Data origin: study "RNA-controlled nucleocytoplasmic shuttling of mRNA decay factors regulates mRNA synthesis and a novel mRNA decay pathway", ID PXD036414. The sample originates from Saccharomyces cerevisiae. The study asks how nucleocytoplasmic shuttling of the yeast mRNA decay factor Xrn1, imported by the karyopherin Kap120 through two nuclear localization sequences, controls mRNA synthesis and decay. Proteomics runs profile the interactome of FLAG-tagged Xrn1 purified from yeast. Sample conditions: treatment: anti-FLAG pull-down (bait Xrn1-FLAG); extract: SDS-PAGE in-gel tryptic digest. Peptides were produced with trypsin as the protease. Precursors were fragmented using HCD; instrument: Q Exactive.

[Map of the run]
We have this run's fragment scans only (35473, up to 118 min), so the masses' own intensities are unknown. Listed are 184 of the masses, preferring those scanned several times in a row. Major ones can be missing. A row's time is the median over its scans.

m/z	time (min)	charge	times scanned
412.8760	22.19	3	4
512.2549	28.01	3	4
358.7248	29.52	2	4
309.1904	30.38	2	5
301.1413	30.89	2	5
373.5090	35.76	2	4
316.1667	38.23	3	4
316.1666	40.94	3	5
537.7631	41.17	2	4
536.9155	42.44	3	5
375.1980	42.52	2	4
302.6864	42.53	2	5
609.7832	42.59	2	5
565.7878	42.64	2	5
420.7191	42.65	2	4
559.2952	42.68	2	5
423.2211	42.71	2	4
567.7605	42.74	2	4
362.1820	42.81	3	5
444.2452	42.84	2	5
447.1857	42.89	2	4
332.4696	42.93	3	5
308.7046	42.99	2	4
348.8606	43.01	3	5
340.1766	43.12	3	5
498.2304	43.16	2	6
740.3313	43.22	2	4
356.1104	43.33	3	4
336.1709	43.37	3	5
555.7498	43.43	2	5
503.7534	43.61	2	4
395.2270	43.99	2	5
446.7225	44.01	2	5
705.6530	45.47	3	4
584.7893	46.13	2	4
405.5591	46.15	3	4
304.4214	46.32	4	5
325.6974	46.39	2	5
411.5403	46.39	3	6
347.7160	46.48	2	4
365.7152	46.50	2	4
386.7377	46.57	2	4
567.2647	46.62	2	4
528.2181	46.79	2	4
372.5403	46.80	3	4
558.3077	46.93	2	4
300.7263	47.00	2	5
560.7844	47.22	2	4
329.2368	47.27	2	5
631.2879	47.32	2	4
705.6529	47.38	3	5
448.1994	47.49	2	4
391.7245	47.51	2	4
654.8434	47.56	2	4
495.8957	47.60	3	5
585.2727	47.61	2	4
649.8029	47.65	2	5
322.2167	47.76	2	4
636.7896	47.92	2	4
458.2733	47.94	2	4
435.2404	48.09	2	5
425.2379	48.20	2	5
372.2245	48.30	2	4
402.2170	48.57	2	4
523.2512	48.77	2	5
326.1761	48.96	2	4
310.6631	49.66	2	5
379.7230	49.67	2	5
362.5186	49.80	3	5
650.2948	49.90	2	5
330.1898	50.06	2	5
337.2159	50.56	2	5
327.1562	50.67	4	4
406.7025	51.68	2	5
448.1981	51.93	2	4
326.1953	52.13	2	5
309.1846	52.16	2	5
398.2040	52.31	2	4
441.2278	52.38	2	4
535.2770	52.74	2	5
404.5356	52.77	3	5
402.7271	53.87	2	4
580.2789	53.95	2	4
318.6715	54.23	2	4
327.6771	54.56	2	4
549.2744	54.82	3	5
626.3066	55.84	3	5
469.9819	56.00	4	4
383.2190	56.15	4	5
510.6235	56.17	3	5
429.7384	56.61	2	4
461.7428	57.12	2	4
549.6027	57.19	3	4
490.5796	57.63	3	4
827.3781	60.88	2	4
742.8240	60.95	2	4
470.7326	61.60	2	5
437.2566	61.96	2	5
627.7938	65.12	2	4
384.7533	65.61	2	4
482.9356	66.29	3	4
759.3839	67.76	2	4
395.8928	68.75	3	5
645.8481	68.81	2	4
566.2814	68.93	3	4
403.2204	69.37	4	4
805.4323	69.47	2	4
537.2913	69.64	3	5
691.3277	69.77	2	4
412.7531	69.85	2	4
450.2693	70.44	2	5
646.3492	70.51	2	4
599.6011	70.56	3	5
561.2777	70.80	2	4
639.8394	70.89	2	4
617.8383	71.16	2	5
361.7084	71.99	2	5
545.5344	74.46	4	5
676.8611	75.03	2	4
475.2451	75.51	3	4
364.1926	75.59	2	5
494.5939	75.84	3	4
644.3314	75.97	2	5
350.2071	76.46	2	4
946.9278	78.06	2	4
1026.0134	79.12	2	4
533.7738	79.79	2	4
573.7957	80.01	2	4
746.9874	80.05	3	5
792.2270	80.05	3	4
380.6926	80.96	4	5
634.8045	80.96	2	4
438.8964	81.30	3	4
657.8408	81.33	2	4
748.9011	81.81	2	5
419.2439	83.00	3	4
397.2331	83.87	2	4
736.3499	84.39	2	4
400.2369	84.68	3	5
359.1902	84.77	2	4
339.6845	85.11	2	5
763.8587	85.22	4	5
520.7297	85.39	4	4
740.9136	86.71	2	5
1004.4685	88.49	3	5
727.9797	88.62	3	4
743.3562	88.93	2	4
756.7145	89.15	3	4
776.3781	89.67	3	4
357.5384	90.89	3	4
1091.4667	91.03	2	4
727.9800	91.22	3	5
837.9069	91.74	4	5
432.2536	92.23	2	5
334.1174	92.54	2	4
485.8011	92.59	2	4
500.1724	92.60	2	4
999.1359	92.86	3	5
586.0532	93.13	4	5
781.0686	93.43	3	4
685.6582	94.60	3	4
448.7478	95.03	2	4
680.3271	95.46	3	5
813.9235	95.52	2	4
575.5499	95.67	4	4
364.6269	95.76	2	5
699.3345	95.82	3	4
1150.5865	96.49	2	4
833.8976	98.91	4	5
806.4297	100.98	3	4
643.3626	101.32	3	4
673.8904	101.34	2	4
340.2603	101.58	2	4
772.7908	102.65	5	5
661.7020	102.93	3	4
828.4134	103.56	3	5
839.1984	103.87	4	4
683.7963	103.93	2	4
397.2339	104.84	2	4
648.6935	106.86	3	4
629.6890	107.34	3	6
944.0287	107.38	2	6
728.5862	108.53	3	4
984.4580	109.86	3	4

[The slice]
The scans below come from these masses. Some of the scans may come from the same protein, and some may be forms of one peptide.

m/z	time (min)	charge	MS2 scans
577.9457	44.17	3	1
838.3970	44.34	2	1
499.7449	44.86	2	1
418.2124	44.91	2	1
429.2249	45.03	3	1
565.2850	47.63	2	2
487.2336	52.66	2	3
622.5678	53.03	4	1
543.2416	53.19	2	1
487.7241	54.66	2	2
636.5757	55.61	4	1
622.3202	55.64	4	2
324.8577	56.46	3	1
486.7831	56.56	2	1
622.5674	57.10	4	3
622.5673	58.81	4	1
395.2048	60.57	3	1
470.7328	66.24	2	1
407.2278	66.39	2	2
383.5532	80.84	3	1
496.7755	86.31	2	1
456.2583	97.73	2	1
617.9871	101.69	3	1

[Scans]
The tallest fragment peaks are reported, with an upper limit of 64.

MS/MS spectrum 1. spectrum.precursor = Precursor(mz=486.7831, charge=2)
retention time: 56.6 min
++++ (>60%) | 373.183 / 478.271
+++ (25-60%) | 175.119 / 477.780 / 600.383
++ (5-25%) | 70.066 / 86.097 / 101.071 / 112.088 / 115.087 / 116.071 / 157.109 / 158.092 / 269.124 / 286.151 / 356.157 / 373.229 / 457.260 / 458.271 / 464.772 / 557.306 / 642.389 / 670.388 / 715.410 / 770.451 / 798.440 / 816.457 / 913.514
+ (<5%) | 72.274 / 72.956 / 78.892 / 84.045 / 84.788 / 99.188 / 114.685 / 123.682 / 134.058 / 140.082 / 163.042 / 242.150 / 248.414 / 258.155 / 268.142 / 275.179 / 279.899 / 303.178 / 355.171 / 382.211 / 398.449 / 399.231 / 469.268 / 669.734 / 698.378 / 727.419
Match: RTDIALQR (high)
Protein: Deadenylation-dependent mRNA-decapping factor PAT1 (PAT1, P25644)
Identified fragments: [(84.045, "immonium Q-NH3"), (86.097, "immonium L/I"), (101.071, "immonium Q"), (112.088, "immonium R-NH3"), (157.109, "y1-H2O"), (158.092, "y1-NH3"), (175.119, "y1"), (242.150, "int LQ"), (258.155, "b2"), (286.151, "y2-NH3"), (303.178, "y2"), (355.171, "b3-H2O"), (356.157, "b3-NH3"), (373.183, "b3"), (399.231, "y3-NH3"), (477.780, "precursor-H2O++"), (478.271, "precursor-NH3++"), (557.306, "b5"), (600.383, "y5"), (642.389, "a6"), (670.388, "b6"), (698.378, "y6-NH3"), (715.410, "y6"), (770.451, "a7"), (798.440, "b7"), (816.457, "y7")]

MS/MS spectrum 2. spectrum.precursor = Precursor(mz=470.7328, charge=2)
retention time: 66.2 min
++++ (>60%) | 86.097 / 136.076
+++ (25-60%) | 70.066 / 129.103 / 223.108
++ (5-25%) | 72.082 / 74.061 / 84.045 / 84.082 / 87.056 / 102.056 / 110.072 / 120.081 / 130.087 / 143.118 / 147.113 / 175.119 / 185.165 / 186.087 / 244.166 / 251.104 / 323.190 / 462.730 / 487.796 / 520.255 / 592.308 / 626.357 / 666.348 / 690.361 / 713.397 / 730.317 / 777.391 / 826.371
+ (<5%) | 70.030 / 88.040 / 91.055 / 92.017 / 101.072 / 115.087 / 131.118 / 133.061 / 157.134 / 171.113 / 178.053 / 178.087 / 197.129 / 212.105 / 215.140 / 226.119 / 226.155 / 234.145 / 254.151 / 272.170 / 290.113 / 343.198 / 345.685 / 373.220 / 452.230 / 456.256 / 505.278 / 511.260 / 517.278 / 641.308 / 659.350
Match: YSGLM(+15.99)TPR (high)
Protein: Deadenylation-dependent mRNA-decapping factor PAT1 (PAT1, P25644)
Identified fragments: [(70.066, "immonium P"), (74.061, "immonium T"), (86.097, "immonium L/I"), (136.076, "immonium Y"), (143.118, "int GL-CO"), (171.113, "int GL"), (175.119, "y1"), (223.108, "a2"), (251.104, "b2"), (272.170, "y2"), (290.113, "b3-H2O"), (345.685, "y6++"), (373.220, "y3"), (456.256, "y4-CH4SO"), (520.255, "y4"), (690.361, "y6"), (713.397, "y7-CH4SO"), (777.391, "y7")]

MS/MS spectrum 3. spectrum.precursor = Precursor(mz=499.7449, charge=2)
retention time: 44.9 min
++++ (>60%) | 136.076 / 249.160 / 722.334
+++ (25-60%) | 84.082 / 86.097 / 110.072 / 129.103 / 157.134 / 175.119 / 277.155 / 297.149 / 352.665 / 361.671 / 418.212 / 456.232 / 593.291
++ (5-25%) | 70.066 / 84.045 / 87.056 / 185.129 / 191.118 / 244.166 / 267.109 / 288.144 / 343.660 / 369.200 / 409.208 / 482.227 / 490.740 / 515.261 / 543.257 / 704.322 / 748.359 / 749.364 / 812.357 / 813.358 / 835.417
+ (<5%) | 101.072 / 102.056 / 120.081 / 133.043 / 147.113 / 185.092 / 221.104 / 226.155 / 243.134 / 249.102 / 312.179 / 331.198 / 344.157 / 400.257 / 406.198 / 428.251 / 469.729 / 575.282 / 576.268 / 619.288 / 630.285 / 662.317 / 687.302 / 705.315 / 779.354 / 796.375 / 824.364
Match: YLEHSGHR (high)
Protein: Deadenylation-dependent mRNA-decapping factor PAT1 (PAT1, P25644)
Identified fragments: [(84.045, "immonium E-H2O"), (86.097, "immonium L/I"), (102.056, "immonium E"), (110.072, "immonium H"), (136.076, "immonium Y"), (175.119, "y1"), (243.134, "int LE"), (249.160, "a2"), (267.109, "int EH"), (277.155, "b2"), (288.144, "y5-H2O++"), (297.149, "y5++"), (312.179, "y2"), (344.157, "b6++"), (352.665, "y6-H2O++"), (361.671, "y6++"), (369.200, "y3"), (406.198, "b3"), (409.208, "y7-H2O++"), (418.212, "y7++"), (456.232, "y4"), (490.740, "precursor-H2O++"), (515.261, "a4"), (543.257, "b4"), (575.282, "y5-H2O"), (576.268, "y5-NH3"), (593.291, "y5"), (630.285, "b5"), (704.322, "y6-H2O"), (722.334, "y6"), (796.375, "a7"), (824.364, "b7"), (835.417, "y7")]

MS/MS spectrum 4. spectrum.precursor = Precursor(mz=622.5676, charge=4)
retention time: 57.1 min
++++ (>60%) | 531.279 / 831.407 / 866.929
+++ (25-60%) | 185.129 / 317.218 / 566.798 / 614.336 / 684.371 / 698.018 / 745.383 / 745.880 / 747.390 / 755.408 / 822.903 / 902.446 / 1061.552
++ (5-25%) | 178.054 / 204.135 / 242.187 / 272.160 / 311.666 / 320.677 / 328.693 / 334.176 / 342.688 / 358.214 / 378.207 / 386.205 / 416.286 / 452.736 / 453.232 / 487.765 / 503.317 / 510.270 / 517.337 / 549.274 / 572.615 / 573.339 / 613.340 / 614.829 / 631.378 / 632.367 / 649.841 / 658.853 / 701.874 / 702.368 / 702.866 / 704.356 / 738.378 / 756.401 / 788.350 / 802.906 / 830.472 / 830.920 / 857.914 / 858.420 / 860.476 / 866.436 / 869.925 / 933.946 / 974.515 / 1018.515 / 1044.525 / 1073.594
Match: LKDQQAAAGNSSQDN(+0.98)KQANTVLGK (medium) / LKDQQAAAGN(+0.98)SSQDNKQANTVLGK (very low) / LKDQQAAAGNSSQ(+0.98)DNKQANTVLGK (very low)
Protein: Deadenylation-dependent mRNA-decapping factor PAT1 (PAT1, P25644)
Identified fragments for the first candidate: [(204.135, "y2"), (242.187, "b2"), (317.218, "y3"), (334.176, "b6-NH3++"), (342.688, "b6++"), (378.207, "b7++"), (386.205, "int ANTV"), (416.286, "y4"), (517.337, "y5"), (613.340, "b5"), (631.378, "y6"), (649.841, "y12-H2O++"), (658.853, "y12++"), (684.371, "b6"), (702.368, "y13++"), (702.866, "y13++ M+1"), (738.378, "b7-NH3"), (745.880, "y14++"), (755.408, "b7"), (802.906, "y15++"), (822.903, "y16-NH3++"), (830.472, "y8"), (831.407, "y16++"), (857.914, "y17-H2O++"), (858.420, "y17-NH3++"), (866.436, "b9-NH3"), (866.929, "y17++"), (902.446, "y18++"), (1073.594, "y10")]

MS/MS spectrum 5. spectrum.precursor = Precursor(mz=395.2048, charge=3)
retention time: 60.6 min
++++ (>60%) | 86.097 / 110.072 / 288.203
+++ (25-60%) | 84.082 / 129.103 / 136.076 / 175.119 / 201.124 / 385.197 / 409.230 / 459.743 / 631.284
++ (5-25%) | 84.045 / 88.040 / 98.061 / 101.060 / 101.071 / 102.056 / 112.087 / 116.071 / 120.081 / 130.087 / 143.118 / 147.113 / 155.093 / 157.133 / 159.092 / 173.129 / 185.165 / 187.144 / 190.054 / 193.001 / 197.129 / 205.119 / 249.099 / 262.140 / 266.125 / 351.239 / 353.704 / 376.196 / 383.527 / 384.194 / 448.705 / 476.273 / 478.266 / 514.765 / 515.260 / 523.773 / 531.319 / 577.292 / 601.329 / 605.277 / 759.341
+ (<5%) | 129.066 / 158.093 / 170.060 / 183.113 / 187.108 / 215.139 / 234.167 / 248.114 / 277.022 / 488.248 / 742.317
Match: HQPDRFDIR (high)
Protein: Phospholipid:diacylglycerol acyltransferase (LRO1, P40345)
Identified fragments: [(84.045, "immonium Q-NH3"), (86.097, "immonium L/I"), (88.040, "immonium D"), (101.071, "immonium Q"), (110.072, "immonium H"), (112.087, "immonium R-NH3"), (120.081, "immonium F"), (158.093, "y1-NH3"), (175.119, "y1"), (248.114, "b2-H2O"), (249.099, "b2-NH3"), (266.125, "b2"), (288.203, "y2"), (353.704, "y5++"), (448.705, "b7++"), (459.743, "y7++"), (514.765, "y8-H2O++"), (515.260, "y8-NH3++"), (523.773, "y8++"), (631.284, "int PDRFD")]

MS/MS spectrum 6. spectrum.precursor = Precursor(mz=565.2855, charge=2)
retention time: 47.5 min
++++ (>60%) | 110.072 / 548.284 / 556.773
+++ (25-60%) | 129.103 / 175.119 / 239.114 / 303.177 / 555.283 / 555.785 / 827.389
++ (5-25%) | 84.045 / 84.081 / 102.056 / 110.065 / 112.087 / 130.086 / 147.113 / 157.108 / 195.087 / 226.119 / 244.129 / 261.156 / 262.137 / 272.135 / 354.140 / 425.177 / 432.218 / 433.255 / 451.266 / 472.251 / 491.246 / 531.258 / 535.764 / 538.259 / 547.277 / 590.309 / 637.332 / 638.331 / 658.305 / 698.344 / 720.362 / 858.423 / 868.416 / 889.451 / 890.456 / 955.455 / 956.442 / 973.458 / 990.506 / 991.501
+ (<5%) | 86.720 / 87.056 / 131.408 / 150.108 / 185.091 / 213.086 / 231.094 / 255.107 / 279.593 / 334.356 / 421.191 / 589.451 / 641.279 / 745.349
Match: RDLSPEEQR (high)
Protein: Deadenylation-dependent mRNA-decapping factor PAT1 (PAT1, P25644)
Identified fragments: [(84.045, "immonium E-H2O"), (102.056, "immonium E"), (112.087, "immonium R-NH3"), (157.108, "y1-H2O"), (175.119, "y1"), (255.107, "b2-NH3"), (272.135, "b2"), (303.177, "y2"), (432.218, "y3"), (472.251, "b4"), (556.773, "precursor-NH3++"), (641.279, "y5-NH3"), (658.305, "y5"), (698.344, "b6"), (745.349, "y6"), (827.389, "b7"), (858.423, "y7"), (955.455, "b8"), (956.442, "y8-NH3"), (973.458, "y8")]
Probable second peptide in the scan: HTDAIVTENK (2+), giving y1 147.113, b2 239.114, y2 261.156, b3 354.140, b4 425.177, y4 491.246, b5 538.259, y5 590.309, b6 637.332, y9 990.506

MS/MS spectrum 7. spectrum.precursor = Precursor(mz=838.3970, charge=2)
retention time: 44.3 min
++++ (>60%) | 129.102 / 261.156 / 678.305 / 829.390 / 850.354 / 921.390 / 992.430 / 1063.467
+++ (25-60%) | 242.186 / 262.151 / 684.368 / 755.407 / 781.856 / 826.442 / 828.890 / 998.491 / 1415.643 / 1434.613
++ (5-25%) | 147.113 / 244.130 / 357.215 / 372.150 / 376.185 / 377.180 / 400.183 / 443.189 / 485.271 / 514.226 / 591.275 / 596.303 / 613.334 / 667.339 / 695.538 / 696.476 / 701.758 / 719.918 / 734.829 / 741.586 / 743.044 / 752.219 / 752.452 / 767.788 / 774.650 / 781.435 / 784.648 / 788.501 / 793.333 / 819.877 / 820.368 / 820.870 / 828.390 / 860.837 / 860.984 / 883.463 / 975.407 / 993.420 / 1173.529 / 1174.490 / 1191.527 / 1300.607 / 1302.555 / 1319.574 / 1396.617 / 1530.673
Match: LKDQQAAAGN(+0.98)SSQDNK (high)
Protein: Deadenylation-dependent mRNA-decapping factor PAT1 (PAT1, P25644)
Identified fragments: [(129.102, "y1-H2O"), (147.113, "y1"), (242.186, "b2"), (244.130, "y2-NH3"), (261.156, "y2"), (357.215, "b3"), (372.150, "int DQQ"), (376.185, "y3"), (443.189, "int DQQA"), (485.271, "b4"), (591.275, "y5"), (596.303, "b5-NH3"), (613.334, "b5"), (667.339, "b6-NH3"), (678.305, "y6"), (684.368, "b6"), (755.407, "b7"), (781.856, "y15++"), (793.333, "y7"), (826.442, "b8"), (829.390, "precursor-H2O++"), (850.354, "y8"), (883.463, "b9"), (921.390, "y9"), (975.407, "y10-NH3"), (992.430, "y10"), (998.491, "b10"), (1063.467, "y11"), (1174.490, "y12-NH3"), (1191.527, "y12"), (1300.607, "b13"), (1302.555, "y13-NH3"), (1319.574, "y13"), (1415.643, "b14"), (1434.613, "y14")]

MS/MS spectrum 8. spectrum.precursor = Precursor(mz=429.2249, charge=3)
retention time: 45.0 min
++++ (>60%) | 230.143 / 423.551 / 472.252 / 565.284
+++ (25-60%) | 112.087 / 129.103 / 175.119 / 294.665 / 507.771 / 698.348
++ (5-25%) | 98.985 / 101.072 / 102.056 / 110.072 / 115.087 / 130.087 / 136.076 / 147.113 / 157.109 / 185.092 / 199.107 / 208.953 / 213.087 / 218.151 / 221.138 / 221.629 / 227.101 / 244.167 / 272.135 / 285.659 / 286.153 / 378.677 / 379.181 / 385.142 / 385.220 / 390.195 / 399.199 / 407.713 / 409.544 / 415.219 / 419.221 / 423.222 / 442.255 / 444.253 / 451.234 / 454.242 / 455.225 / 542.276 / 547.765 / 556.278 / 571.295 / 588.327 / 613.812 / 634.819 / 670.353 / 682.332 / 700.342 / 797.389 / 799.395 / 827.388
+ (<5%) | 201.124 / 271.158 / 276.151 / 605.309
Relative to scan 6, the neutral mass is about 156.10 Da heavier. Recurring here: scan 6's b2, b4, b6, b7 and y1. Moved by the same mass: that scan's y3 to 588.327 (y4 here).
Match: RDLSPEEQRR (high)
Protein: Deadenylation-dependent mRNA-decapping factor PAT1 (PAT1, P25644)
Identified fragments: [(101.072, "immonium Q"), (102.056, "immonium E"), (112.087, "immonium R-NH3"), (157.109, "y1-H2O"), (175.119, "y1"), (185.092, "int SP"), (199.107, "int PE-CO"), (201.124, "int LS"), (221.629, "y3-NH3++"), (227.101, "int PE"), (230.143, "y3++"), (272.135, "b2"), (276.151, "b5-H2O++"), (285.659, "y4-H2O++"), (286.153, "y4-NH3++"), (294.665, "y4++"), (385.220, "b3"), (399.199, "y6-NH3++"), (407.713, "y6++"), (423.222, "precursor-H2O+++"), (423.551, "precursor-NH3+++"), (442.255, "y3-NH3"), (454.242, "b4-H2O"), (455.225, "b4-NH3"), (472.252, "b4"), (507.771, "y8++"), (547.765, "b9-NH3++"), (556.278, "b9++"), (565.284, "y9++"), (571.295, "y4-NH3"), (588.327, "y4"), (670.353, "a6"), (698.348, "b6"), (700.342, "y5-NH3"), (797.389, "y6-NH3"), (799.395, "a7"), (827.388, "b7")]

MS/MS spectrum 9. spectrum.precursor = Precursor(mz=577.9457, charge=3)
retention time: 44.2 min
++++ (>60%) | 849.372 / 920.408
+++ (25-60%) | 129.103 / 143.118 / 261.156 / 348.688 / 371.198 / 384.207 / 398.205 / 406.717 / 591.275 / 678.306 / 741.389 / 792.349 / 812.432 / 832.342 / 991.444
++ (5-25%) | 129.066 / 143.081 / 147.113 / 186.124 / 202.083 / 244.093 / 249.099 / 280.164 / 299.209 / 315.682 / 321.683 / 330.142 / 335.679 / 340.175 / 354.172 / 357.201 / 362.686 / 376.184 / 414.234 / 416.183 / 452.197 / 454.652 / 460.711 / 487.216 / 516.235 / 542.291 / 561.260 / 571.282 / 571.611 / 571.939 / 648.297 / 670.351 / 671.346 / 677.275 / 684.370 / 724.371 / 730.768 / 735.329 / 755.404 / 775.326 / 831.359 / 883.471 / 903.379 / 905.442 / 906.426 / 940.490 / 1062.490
Against scan 7, the neutral mass is about 56.04 Da heavier. The peaks in common include scan 7's y1, y2, y3, y5 and y6. Shifted by that mass: that scan's y7 to 849.372 (y8 here).
Match: LK(+57.02)DQQAAAGNSSQDNK (medium) / (+57.02)-LKDQQAAAGNSSQDNK (very low)
Protein: Deadenylation-dependent mRNA-decapping factor PAT1 (PAT1, P25644), if the peptide is right
Identified fragments for the first candidate: [(129.066, "int AG"), (129.103, "y1-H2O"), (143.081, "int AA"), (147.113, "y1"), (202.083, "int NS"), (244.093, "int DQ"), (261.156, "y2"), (299.209, "b2"), (330.142, "int AGNS"), (335.679, "b5++"), (362.686, "b6-NH3++"), (371.198, "b6++"), (376.184, "y3"), (398.205, "b7-NH3++"), (406.717, "b7++"), (414.234, "b3"), (416.183, "y8-H2O++"), (452.197, "y9-NH3++"), (460.711, "y9++"), (487.216, "y4-NH3"), (542.291, "b4"), (571.282, "b11++"), (571.939, "precursor-H2O+++"), (591.275, "y5"), (670.351, "b5"), (678.306, "y6"), (724.371, "b6-NH3"), (741.389, "b6"), (775.326, "y7-NH3"), (792.349, "y7"), (812.432, "b7"), (831.359, "y8-H2O"), (832.342, "y8-NH3"), (849.372, "y8"), (883.471, "b8"), (903.379, "y9-NH3"), (920.408, "y9"), (940.490, "b9"), (991.444, "y10"), (1062.490, "y11")]

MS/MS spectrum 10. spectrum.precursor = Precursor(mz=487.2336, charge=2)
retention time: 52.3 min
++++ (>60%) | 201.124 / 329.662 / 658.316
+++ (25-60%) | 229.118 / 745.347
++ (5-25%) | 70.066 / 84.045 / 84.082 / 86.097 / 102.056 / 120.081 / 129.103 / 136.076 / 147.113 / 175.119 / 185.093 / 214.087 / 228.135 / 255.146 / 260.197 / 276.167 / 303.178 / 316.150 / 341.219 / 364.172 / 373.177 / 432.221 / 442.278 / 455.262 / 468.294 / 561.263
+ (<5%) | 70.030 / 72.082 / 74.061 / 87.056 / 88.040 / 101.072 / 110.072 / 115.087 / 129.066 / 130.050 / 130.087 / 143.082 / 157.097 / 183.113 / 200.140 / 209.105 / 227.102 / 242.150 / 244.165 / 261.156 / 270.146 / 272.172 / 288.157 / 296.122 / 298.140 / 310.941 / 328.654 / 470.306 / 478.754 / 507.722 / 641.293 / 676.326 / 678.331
Relative to scan 6, the neutral mass is about 156.10 Da lighter. The peaks in common include that scan's y1, y2, y3, y5 and y6. Shifted by that mass: scan 6's b4 to 316.150 (b3 here).
Match: DLSPEEQR (high)
Protein: Deadenylation-dependent mRNA-decapping factor PAT1 (PAT1, P25644)
Identified fragments: [(70.066, "immonium P"), (84.045, "immonium E-H2O"), (86.097, "immonium L/I"), (88.040, "a1"), (101.072, "immonium Q"), (102.056, "immonium E"), (157.097, "int SP-CO"), (175.119, "y1"), (185.093, "int SP"), (201.124, "a2"), (227.102, "int PE"), (229.118, "b2"), (288.157, "a3"), (298.140, "b3-H2O"), (303.178, "y2"), (316.150, "b3"), (329.662, "y5++"), (364.172, "y6-H2O++"), (373.177, "y6++"), (432.221, "y3"), (561.263, "y4"), (641.293, "y5-NH3"), (658.316, "y5"), (745.347, "y6")]

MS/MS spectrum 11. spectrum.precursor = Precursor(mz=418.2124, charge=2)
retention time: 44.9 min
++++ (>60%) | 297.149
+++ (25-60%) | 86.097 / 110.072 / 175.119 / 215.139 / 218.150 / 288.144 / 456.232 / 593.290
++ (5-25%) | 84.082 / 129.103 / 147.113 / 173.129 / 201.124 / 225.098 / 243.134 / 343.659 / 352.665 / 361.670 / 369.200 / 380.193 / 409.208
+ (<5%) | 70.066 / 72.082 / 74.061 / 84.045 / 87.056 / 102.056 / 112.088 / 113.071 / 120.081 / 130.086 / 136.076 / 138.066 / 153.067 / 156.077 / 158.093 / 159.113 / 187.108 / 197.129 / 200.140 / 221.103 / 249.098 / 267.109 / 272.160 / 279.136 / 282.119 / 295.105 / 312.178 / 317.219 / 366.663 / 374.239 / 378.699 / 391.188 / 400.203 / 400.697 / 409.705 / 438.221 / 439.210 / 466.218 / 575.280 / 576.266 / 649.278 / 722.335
Against scan 3, this peptide measures about 163.06 Da lighter. Recurring here: that scan's y1, y2, y3, y4, y5, y5++, y6 and y6++. Moved by the same mass: that scan's b3 to 243.134 (b2 here), b4 to 380.193 (b3 here).
Match: LEHSGHR (high)
Protein: Deadenylation-dependent mRNA-decapping factor PAT1 (PAT1, P25644)
Identified fragments: [(84.045, "immonium E-H2O"), (86.097, "immonium L/I"), (102.056, "immonium E"), (110.072, "immonium H"), (112.088, "immonium R-NH3"), (158.093, "y1-NH3"), (175.119, "y1"), (215.139, "a2"), (225.098, "int HS"), (243.134, "b2"), (249.098, "int EH-H2O"), (267.109, "int EH"), (282.119, "int HSG"), (288.144, "y5-H2O++"), (297.149, "y5++"), (312.178, "y2"), (352.665, "y6-H2O++"), (361.670, "y6++"), (369.200, "y3"), (380.193, "b3"), (409.208, "precursor-H2O++"), (438.221, "y4-H2O"), (439.210, "y4-NH3"), (456.232, "y4"), (575.280, "y5-H2O"), (576.266, "y5-NH3"), (593.290, "y5"), (722.335, "y6")]

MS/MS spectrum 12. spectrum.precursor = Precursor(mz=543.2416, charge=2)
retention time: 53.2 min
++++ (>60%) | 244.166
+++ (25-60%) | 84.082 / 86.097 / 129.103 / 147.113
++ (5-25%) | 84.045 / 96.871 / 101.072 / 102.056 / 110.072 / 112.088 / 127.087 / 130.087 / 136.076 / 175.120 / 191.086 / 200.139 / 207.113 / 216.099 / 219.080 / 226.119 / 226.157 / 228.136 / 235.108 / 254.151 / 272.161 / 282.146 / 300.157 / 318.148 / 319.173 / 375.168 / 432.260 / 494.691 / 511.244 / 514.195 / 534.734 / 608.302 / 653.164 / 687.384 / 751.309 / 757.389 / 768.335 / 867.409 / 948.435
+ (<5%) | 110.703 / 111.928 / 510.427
Match: M(+15.99)AVC(+57.02)PNYSK (high)
Protein: Aromatic amino acid aminotransferase 2 (ARO9, P38840)
Identified fragments: [(84.082, "immonium K-NH3"), (129.103, "y1-H2O"), (130.087, "y1-NH3"), (136.076, "immonium Y"), (147.113, "y1"), (191.086, "a2"), (219.080, "b2"), (254.151, "b3-CH4SO"), (318.148, "b3"), (375.168, "int PNY"), (511.244, "precursor-CH4SO++"), (534.734, "precursor-NH3++"), (608.302, "y5"), (751.309, "y6-NH3"), (768.335, "y6"), (867.409, "y7")]

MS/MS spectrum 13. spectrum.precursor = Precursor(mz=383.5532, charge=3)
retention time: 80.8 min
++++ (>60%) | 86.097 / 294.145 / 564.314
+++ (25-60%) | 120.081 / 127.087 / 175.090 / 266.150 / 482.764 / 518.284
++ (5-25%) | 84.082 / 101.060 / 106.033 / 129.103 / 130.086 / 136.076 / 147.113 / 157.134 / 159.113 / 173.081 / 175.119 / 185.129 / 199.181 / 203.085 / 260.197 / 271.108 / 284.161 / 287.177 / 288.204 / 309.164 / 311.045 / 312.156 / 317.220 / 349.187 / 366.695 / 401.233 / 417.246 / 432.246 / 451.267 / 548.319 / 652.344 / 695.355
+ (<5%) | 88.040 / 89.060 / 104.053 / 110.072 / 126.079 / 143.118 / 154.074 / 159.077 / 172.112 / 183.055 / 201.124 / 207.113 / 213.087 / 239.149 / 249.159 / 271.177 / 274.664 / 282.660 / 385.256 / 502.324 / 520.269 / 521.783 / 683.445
Match: LAYLDLERR (high)
Protein: Phospholipid:diacylglycerol acyltransferase (LRO1, P40345)
Identified fragments: [(86.097, "immonium L/I"), (88.040, "immonium D"), (136.076, "immonium Y"), (157.134, "a2"), (175.119, "y1"), (185.129, "b2"), (287.177, "y4++"), (401.233, "y6++"), (482.764, "y7++"), (518.284, "y8++")]

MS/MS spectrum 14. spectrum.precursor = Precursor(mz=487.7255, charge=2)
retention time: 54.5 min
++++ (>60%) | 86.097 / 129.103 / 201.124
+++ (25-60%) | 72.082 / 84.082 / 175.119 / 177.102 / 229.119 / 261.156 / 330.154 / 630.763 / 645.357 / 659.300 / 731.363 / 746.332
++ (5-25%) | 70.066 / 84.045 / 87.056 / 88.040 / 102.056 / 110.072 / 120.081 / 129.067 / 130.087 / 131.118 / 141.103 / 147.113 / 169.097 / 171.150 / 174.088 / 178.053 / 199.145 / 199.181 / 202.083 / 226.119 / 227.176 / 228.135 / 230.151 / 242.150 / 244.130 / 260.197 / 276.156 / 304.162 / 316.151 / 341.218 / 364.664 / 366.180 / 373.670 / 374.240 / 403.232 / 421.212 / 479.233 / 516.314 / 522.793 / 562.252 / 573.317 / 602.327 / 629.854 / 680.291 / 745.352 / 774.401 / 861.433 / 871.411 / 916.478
Compared with scan 10, this peptide measures about 0.98 Da heavier. The peaks in common include that scan's b2, b3 and y1. Moved by the same mass, divided by the ion's charge: scan 10's y2 to 304.162, y4 to 562.252, y5 to 659.300, y5++ to 330.154, y6 to 746.332.
Match: DLSPEEQ(+0.98)R (high)
Protein: Deadenylation-dependent mRNA-decapping factor PAT1 (PAT1, P25644)
Identified fragments: [(70.066, "immonium P"), (84.045, "immonium E-H2O"), (86.097, "immonium L/I"), (88.040, "a1"), (102.056, "immonium E"), (175.119, "y1"), (201.124, "a2"), (229.119, "b2"), (304.162, "y2"), (316.151, "b3"), (330.154, "y5++"), (364.664, "y6-H2O++"), (373.670, "y6++"), (562.252, "y4"), (659.300, "y5"), (746.332, "y6")]

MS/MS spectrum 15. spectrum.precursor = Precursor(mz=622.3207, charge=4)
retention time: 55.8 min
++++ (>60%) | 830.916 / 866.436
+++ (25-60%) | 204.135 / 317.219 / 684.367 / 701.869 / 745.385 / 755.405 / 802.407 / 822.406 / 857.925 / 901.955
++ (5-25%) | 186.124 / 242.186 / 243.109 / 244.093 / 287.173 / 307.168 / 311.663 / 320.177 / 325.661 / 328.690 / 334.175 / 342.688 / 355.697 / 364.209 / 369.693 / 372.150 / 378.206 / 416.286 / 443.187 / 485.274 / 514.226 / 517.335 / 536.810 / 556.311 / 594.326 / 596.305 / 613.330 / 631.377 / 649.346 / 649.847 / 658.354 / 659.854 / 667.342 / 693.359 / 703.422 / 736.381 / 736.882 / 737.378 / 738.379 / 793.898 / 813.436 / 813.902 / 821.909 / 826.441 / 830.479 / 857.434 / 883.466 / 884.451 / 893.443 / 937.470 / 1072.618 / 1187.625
Against scan 7, the neutral mass is about 810.47 Da heavier. The peaks in common include that scan's b2, b4, b5, b6, b7, b8 and b9.
Match: LKDQQAAAGNSSQDNKQANTVLGK (high)
Protein: Deadenylation-dependent mRNA-decapping factor PAT1 (PAT1, P25644)
Identified fragments: [(186.124, "y2-H2O"), (204.135, "y2"), (242.186, "b2"), (243.109, "int AGN"), (244.093, "int DQ"), (307.168, "b5++"), (317.219, "y3"), (334.175, "b6-NH3++"), (342.688, "b6++"), (369.693, "b7-NH3++"), (372.150, "int DQQ"), (378.206, "b7++"), (416.286, "y4"), (443.187, "int DQQA"), (485.274, "b4"), (517.335, "y5"), (536.810, "y10++"), (594.326, "y11++"), (596.305, "b5-NH3"), (613.330, "b5"), (631.377, "y6"), (649.346, "y12-H2O++"), (649.847, "y12-NH3++"), (658.354, "y12++"), (667.342, "b6-NH3"), (684.367, "b6"), (693.359, "y13-NH3++"), (701.869, "y13++"), (736.381, "y14-H2O++"), (736.882, "y14-H2O++ M+1"), (737.378, "y14-H2O++ M+2"), (738.379, "b7-NH3"), (745.385, "y14++"), (755.405, "b7"), (793.898, "y15-NH3++"), (802.407, "y15++"), (821.909, "y16-H2O++"), (822.406, "y16-NH3++"), (826.441, "b8"), (830.479, "y8"), (830.916, "y16++"), (857.434, "y17-H2O++"), (857.925, "y17-NH3++"), (866.436, "y17++"), (883.466, "b9"), (893.443, "y18-NH3++"), (901.955, "y18++"), (937.470, "y19++"), (1072.618, "y10")]

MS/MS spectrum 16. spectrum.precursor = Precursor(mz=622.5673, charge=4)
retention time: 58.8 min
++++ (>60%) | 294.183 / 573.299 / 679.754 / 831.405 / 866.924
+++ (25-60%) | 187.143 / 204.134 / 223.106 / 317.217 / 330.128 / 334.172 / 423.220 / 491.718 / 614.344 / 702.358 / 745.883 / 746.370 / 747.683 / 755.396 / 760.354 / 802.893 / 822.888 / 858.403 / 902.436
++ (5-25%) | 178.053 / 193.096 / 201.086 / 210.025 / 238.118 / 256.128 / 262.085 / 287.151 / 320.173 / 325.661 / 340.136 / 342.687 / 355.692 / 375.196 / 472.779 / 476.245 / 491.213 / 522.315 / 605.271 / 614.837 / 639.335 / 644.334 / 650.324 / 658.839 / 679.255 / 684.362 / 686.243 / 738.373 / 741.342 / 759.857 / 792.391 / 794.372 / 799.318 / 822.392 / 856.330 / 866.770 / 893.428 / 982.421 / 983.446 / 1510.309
Match: LKDQQAAAGNSSQDN(+0.98)KQANTVLGK (very low) / LKDQQAAAGNSSQDNKQ(+0.98)ANTVLGK (very low) / LKDQQAAAGNSSQDNKQAN(+0.98)TVLGK (very low) / LKDQQAAAGNSSQ(+0.98)DNKQANTVLGK (very low)
Protein: Deadenylation-dependent mRNA-decapping factor PAT1 (PAT1, P25644)
Identified fragments for the first candidate: [(204.134, "y2"), (317.217, "y3"), (334.172, "b6-NH3++"), (342.687, "b6++"), (614.344, "y6-NH3"), (650.324, "b13++"), (658.839, "y12++"), (684.362, "b6"), (702.358, "y13++"), (738.373, "b7-NH3"), (745.883, "y14++"), (755.396, "b7"), (794.372, "y15-NH3++"), (802.893, "y15++"), (822.392, "y16-H2O++"), (822.888, "y16-NH3++"), (831.405, "y16++"), (858.403, "y17-NH3++"), (866.924, "y17++"), (893.428, "b17++"), (902.436, "y18++")]

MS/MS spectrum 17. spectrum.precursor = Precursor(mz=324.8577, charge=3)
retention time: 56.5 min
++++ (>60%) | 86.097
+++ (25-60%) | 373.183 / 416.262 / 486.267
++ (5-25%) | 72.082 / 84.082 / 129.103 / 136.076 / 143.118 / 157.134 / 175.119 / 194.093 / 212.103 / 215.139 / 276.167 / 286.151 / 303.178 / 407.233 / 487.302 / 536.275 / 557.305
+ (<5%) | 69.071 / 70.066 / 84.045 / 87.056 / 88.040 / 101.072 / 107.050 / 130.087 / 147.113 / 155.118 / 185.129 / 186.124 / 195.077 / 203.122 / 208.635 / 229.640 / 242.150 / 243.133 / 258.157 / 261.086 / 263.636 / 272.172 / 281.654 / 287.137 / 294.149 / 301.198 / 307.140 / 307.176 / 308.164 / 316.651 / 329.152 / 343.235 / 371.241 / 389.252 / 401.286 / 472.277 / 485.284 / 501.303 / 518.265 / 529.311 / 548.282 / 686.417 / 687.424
Same neutral mass as scan 1, at another charge and at about the same time. The peaks in common include scan 1's b2, b3, b5, y1 and y2.
Match: RTDIALQR (high)
Protein: Deadenylation-dependent mRNA-decapping factor PAT1 (PAT1, P25644)
Identified fragments: [(84.045, "immonium Q-NH3"), (86.097, "immonium L/I"), (88.040, "immonium D"), (101.072, "immonium Q"), (157.134, "int IA-CO"), (175.119, "y1"), (185.129, "int IA"), (208.635, "y3++"), (242.150, "int LQ"), (258.157, "b2"), (286.151, "y2-NH3"), (303.178, "y2"), (373.183, "b3"), (416.262, "y3"), (486.267, "b4"), (487.302, "y4"), (529.311, "a5"), (557.305, "b5")]

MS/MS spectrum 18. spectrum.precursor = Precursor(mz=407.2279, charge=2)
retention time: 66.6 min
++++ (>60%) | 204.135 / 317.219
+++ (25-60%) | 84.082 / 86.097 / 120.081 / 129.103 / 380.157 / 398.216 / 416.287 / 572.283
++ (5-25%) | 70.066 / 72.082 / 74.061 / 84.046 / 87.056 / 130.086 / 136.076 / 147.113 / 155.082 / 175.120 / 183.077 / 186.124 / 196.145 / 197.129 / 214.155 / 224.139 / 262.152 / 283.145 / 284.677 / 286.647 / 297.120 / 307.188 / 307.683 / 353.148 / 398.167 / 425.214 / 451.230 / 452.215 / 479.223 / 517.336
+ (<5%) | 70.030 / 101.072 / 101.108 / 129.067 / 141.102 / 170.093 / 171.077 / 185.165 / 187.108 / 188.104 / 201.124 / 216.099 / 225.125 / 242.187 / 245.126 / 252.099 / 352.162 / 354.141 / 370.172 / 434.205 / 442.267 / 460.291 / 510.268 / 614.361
Against scan 15, this peptide measures about 1672.81 Da lighter. The peaks in common include scan 15's y2, y3, y4 and y5.
Match: (-17.03)-QANTVLGK (high)
Protein: Deadenylation-dependent mRNA-decapping factor PAT1 (PAT1, P25644)
Identified fragments: [(72.082, "immonium V"), (74.061, "immonium T"), (84.046, "a1"), (84.082, "immonium K-NH3"), (86.097, "immonium L/I"), (87.056, "immonium N"), (101.072, "immonium Q"), (101.108, "immonium K"), (129.103, "y1-H2O"), (130.086, "y1-NH3"), (147.113, "y1"), (155.082, "a2"), (183.077, "b2"), (186.124, "y2-H2O"), (187.108, "y2-NH3"), (188.104, "int NT-CO"), (201.124, "int TV"), (204.135, "y2"), (216.099, "int NT"), (297.120, "b3"), (307.188, "y6-H2O++"), (307.683, "y6-NH3++"), (317.219, "y3"), (370.172, "a4"), (380.157, "b4-H2O"), (398.167, "b4"), (416.287, "y4"), (479.223, "b5-H2O"), (517.336, "y5")]

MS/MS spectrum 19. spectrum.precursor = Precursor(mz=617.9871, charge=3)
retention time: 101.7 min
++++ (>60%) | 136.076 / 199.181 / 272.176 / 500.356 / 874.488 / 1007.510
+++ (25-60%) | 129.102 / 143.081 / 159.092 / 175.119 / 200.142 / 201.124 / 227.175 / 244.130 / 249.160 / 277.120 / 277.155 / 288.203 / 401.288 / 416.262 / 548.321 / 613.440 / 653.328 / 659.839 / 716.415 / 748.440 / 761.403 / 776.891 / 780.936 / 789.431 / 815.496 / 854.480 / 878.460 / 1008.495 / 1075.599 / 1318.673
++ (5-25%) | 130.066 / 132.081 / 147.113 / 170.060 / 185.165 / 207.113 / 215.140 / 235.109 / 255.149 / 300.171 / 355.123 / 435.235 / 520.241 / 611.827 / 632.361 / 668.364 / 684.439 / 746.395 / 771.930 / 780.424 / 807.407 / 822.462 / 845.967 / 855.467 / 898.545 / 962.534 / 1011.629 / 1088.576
Match: WIAYTEDVLEDLKEK (high)
Protein: SIT4-associating protein SAP185 (SAP185, P40856)
Identified fragments: [(129.102, "y1-H2O"), (130.066, "y2-NH3++"), (136.076, "immonium Y"), (147.113, "y1"), (159.092, "immonium W"), (272.176, "a2"), (300.171, "b2"), (632.361, "y5"), (659.839, "y11++"), (761.403, "y6"), (776.891, "y13++"), (874.488, "y7"), (1088.576, "y9"), (1318.673, "y11")]
Probable second peptide in the scan: AAFEDKILM(+15.99)SDIVILR (3+), giving b2 143.081, y1 175.119, y2 288.203, y3 401.288, y4 500.356, y5 613.440, y7 815.496, y8 962.534

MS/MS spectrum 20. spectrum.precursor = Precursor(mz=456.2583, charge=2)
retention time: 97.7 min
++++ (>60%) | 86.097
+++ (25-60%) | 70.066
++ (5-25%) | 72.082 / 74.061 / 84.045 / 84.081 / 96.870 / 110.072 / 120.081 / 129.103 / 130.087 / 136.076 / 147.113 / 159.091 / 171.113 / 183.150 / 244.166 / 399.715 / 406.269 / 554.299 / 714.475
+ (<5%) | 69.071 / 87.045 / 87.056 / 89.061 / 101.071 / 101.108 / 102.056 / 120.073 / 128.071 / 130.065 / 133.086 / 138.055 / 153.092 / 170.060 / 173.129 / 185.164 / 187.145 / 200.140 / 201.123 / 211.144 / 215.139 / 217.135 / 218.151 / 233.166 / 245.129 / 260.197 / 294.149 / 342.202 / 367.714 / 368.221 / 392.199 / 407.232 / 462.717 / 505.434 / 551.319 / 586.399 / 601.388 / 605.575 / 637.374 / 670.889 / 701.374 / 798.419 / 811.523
Match: LPFFLM(+15.99)K (high)
Protein: Uncharacterized protein YGR237C (YGR237C, P50089)
Identified fragments: [(70.066, "immonium P"), (84.081, "immonium K-NH3"), (86.097, "immonium L/I"), (101.108, "immonium K"), (120.081, "immonium F"), (129.103, "y1-H2O"), (130.087, "y1-NH3"), (147.113, "y1"), (183.150, "a2"), (211.144, "b2"), (217.135, "int PF-CO"), (245.129, "int PF"), (294.149, "y2"), (367.714, "y6-CH4SO++"), (392.199, "int PFF"), (399.715, "y6++"), (407.232, "y3"), (554.299, "y4"), (637.374, "y5-CH4SO"), (701.374, "y5"), (798.419, "y6")]

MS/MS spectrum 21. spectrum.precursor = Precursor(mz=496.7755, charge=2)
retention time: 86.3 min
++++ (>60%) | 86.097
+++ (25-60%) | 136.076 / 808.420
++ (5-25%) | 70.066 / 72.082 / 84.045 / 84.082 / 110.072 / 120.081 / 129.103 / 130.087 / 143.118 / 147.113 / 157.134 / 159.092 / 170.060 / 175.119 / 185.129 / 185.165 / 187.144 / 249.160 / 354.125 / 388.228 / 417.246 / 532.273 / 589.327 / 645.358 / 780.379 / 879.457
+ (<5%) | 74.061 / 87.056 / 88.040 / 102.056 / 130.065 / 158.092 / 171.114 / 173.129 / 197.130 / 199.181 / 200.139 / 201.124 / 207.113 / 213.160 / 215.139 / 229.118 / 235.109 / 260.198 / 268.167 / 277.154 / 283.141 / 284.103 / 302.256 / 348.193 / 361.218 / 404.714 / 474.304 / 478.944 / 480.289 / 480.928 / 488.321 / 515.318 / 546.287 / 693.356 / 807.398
Relative to scan 13, the neutral mass is about 156.10 Da lighter. The peaks in common include scan 13's b2 and y1. Moved by the same mass, divided by the ion's charge: that scan's y7++ to 404.714 (y6++ here).
Match: LAYLDLER (high)
Protein: Phospholipid:diacylglycerol acyltransferase (LRO1, P40345)
Identified fragments: [(84.045, "immonium E-H2O"), (86.097, "immonium L/I"), (88.040, "immonium D"), (102.056, "immonium E"), (136.076, "immonium Y"), (157.134, "a2"), (158.092, "y1-NH3"), (175.119, "y1"), (185.129, "b2"), (201.124, "int LD-CO"), (207.113, "int AY-CO"), (229.118, "int LD"), (235.109, "int AY"), (249.160, "int YL-CO"), (277.154, "int YL"), (348.193, "b3"), (404.714, "y6++"), (417.246, "y3"), (532.273, "y4"), (645.358, "y5"), (808.420, "y6"), (879.457, "y7")]

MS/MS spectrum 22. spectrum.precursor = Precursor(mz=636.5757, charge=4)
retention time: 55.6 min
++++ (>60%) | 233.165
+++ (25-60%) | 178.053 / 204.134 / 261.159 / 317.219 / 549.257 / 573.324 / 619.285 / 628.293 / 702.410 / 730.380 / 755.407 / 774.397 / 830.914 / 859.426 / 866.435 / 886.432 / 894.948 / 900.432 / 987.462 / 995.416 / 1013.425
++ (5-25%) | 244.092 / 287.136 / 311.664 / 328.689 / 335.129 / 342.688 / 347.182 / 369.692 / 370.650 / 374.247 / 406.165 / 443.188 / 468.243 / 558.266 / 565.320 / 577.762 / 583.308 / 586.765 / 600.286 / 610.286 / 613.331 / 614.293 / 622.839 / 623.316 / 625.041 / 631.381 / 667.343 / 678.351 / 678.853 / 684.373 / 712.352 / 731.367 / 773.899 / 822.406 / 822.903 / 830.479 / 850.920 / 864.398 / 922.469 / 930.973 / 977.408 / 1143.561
Compared with scan 15, this peptide measures about 57.02 Da heavier. Shared peaks include scan 15's b5, b6, b6++, b7, y2, y3, y6 and y8. Moved by the same mass, divided by the ion's charge: that scan's y10++ to 565.320, y11++ to 622.839, y13++ to 730.380, y14++ to 773.899, y15++ to 830.914.
Match: LKDQQAAAGNSSQDNK(+57.02)QANTVLGK (medium) / LKDQQAAAGNSSQD(+57.02)NKQANTVLGK (very low)
Protein: Deadenylation-dependent mRNA-decapping factor PAT1 (PAT1, P25644), if the peptide is right
Identified fragments for the first candidate: [(204.134, "y2"), (287.136, "int ANT"), (317.219, "y3"), (342.688, "b6++"), (369.692, "b7-NH3++"), (443.188, "int DQQA"), (468.243, "b4-NH3"), (565.320, "y10++"), (613.331, "b5"), (622.839, "y11++"), (631.381, "y6"), (667.343, "b6-NH3"), (678.351, "y12-NH3++"), (678.853, "y12-NH3++ M+1"), (684.373, "b6"), (702.410, "y7"), (730.380, "y13++"), (755.407, "b7"), (773.899, "y14++"), (774.397, "y14++ M+1"), (822.406, "y15-NH3++"), (822.903, "y15-NH3++ M+1"), (830.479, "y8"), (830.914, "y15++"), (850.920, "y16-NH3++"), (859.426, "y16++"), (866.435, "b9-NH3"), (886.432, "y17-NH3++"), (894.948, "y17++")]

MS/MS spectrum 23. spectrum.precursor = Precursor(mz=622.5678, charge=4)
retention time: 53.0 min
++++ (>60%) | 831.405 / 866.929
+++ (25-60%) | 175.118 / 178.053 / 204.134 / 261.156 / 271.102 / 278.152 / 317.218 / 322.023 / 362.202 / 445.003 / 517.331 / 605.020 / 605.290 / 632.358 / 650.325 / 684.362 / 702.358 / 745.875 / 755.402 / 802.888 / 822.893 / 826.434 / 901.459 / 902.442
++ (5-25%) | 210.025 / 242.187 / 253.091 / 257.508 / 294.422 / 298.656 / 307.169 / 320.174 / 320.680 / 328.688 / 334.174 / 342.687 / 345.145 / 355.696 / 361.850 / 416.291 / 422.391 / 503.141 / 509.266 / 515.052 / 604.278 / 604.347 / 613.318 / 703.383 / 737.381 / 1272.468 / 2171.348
Relative to scan 15, this peptide measures about 0.99 Da heavier. Recurring here: scan 15's b6, b6++, b7, b8, y2, y3, y4 and y5. Moved by the same mass, divided by the ion's charge: scan 15's y6 to 632.358, y13++ to 702.358, y14++ to 745.875, y15++ to 802.888, y16++ to 831.405.
Match: LKDQQAAAGNSSQDNKQAN(+0.98)TVLGK (fairly high)
Protein: Deadenylation-dependent mRNA-decapping factor PAT1 (PAT1, P25644)
Identified fragments: [(204.134, "y2"), (242.187, "b2"), (298.656, "b5-NH3++"), (307.169, "b5++"), (317.218, "y3"), (334.174, "b6-NH3++"), (342.687, "b6++"), (416.291, "y4"), (517.331, "y5"), (632.358, "y6"), (650.325, "b13++"), (684.362, "b6"), (702.358, "y13++"), (737.381, "b7-H2O"), (745.875, "y14++"), (755.402, "b7"), (802.888, "y15++"), (822.893, "y16-NH3++"), (826.434, "b8"), (831.405, "y16++"), (866.929, "y17++"), (902.442, "y18++")]

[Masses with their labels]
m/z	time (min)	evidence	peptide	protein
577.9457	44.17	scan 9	LK(+57.02)DQQAAAGNSSQDNK (uncertain)	PAT1, if the peptide is right
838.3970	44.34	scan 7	LKDQQAAAGN(+0.98)SSQDNK	PAT1
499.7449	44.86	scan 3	YLEHSGHR	PAT1
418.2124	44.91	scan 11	LEHSGHR	PAT1
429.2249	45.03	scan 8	RDLSPEEQRR	PAT1
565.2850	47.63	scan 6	RDLSPEEQR	PAT1
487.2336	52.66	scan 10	DLSPEEQR	PAT1
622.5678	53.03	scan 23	LKDQQAAAGNSSQDNKQAN(+0.98)TVLGK	PAT1
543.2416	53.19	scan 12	M(+15.99)AVC(+57.02)PNYSK	ARO9
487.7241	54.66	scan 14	DLSPEEQ(+0.98)R	PAT1
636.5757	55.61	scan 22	LKDQQAAAGNSSQDNK(+57.02)QANTVLGK (uncertain)	PAT1, if the peptide is right
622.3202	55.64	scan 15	LKDQQAAAGNSSQDNKQANTVLGK	PAT1
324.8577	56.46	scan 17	RTDIALQR	PAT1
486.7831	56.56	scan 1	RTDIALQR	PAT1
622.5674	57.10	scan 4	LKDQQAAAGNSSQDN(+0.98)KQANTVLGK (site uncertain)	PAT1
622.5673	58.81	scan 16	LKDQQAAAGNSSQDN(+0.98)KQANTVLGK (site uncertain)	PAT1
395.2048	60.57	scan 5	HQPDRFDIR	LRO1
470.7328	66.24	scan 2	YSGLM(+15.99)TPR	PAT1
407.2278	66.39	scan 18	(-17.03)-QANTVLGK	PAT1
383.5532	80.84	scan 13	LAYLDLERR	LRO1
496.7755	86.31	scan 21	LAYLDLER	LRO1
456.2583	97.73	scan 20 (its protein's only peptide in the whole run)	LPFFLM(+15.99)K	YGR237C (rests on one peptide)
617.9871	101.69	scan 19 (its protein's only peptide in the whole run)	WIAYTEDVLEDLKEK	SAP185 (rests on one peptide)

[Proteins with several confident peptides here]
- Scans 1, 2, 3, 4, 6, 7, 8, 10, 11, 14, 15, 16, 17, 18 and 23: 10 peptides of Deadenylation-dependent mRNA-decapping factor PAT1 (PAT1, P25644). These scans cover residues 252-261, 275-282, 331-338, 345-352 and 371-394 of its 796 residues. Scans 9 and 22 may belong here too.
- Scans 5, 13 and 21: 3 peptides of Phospholipid:diacylglycerol acyltransferase (LRO1, P40345). These scans cover residues 288-296 and 602-610 of its 661 residues.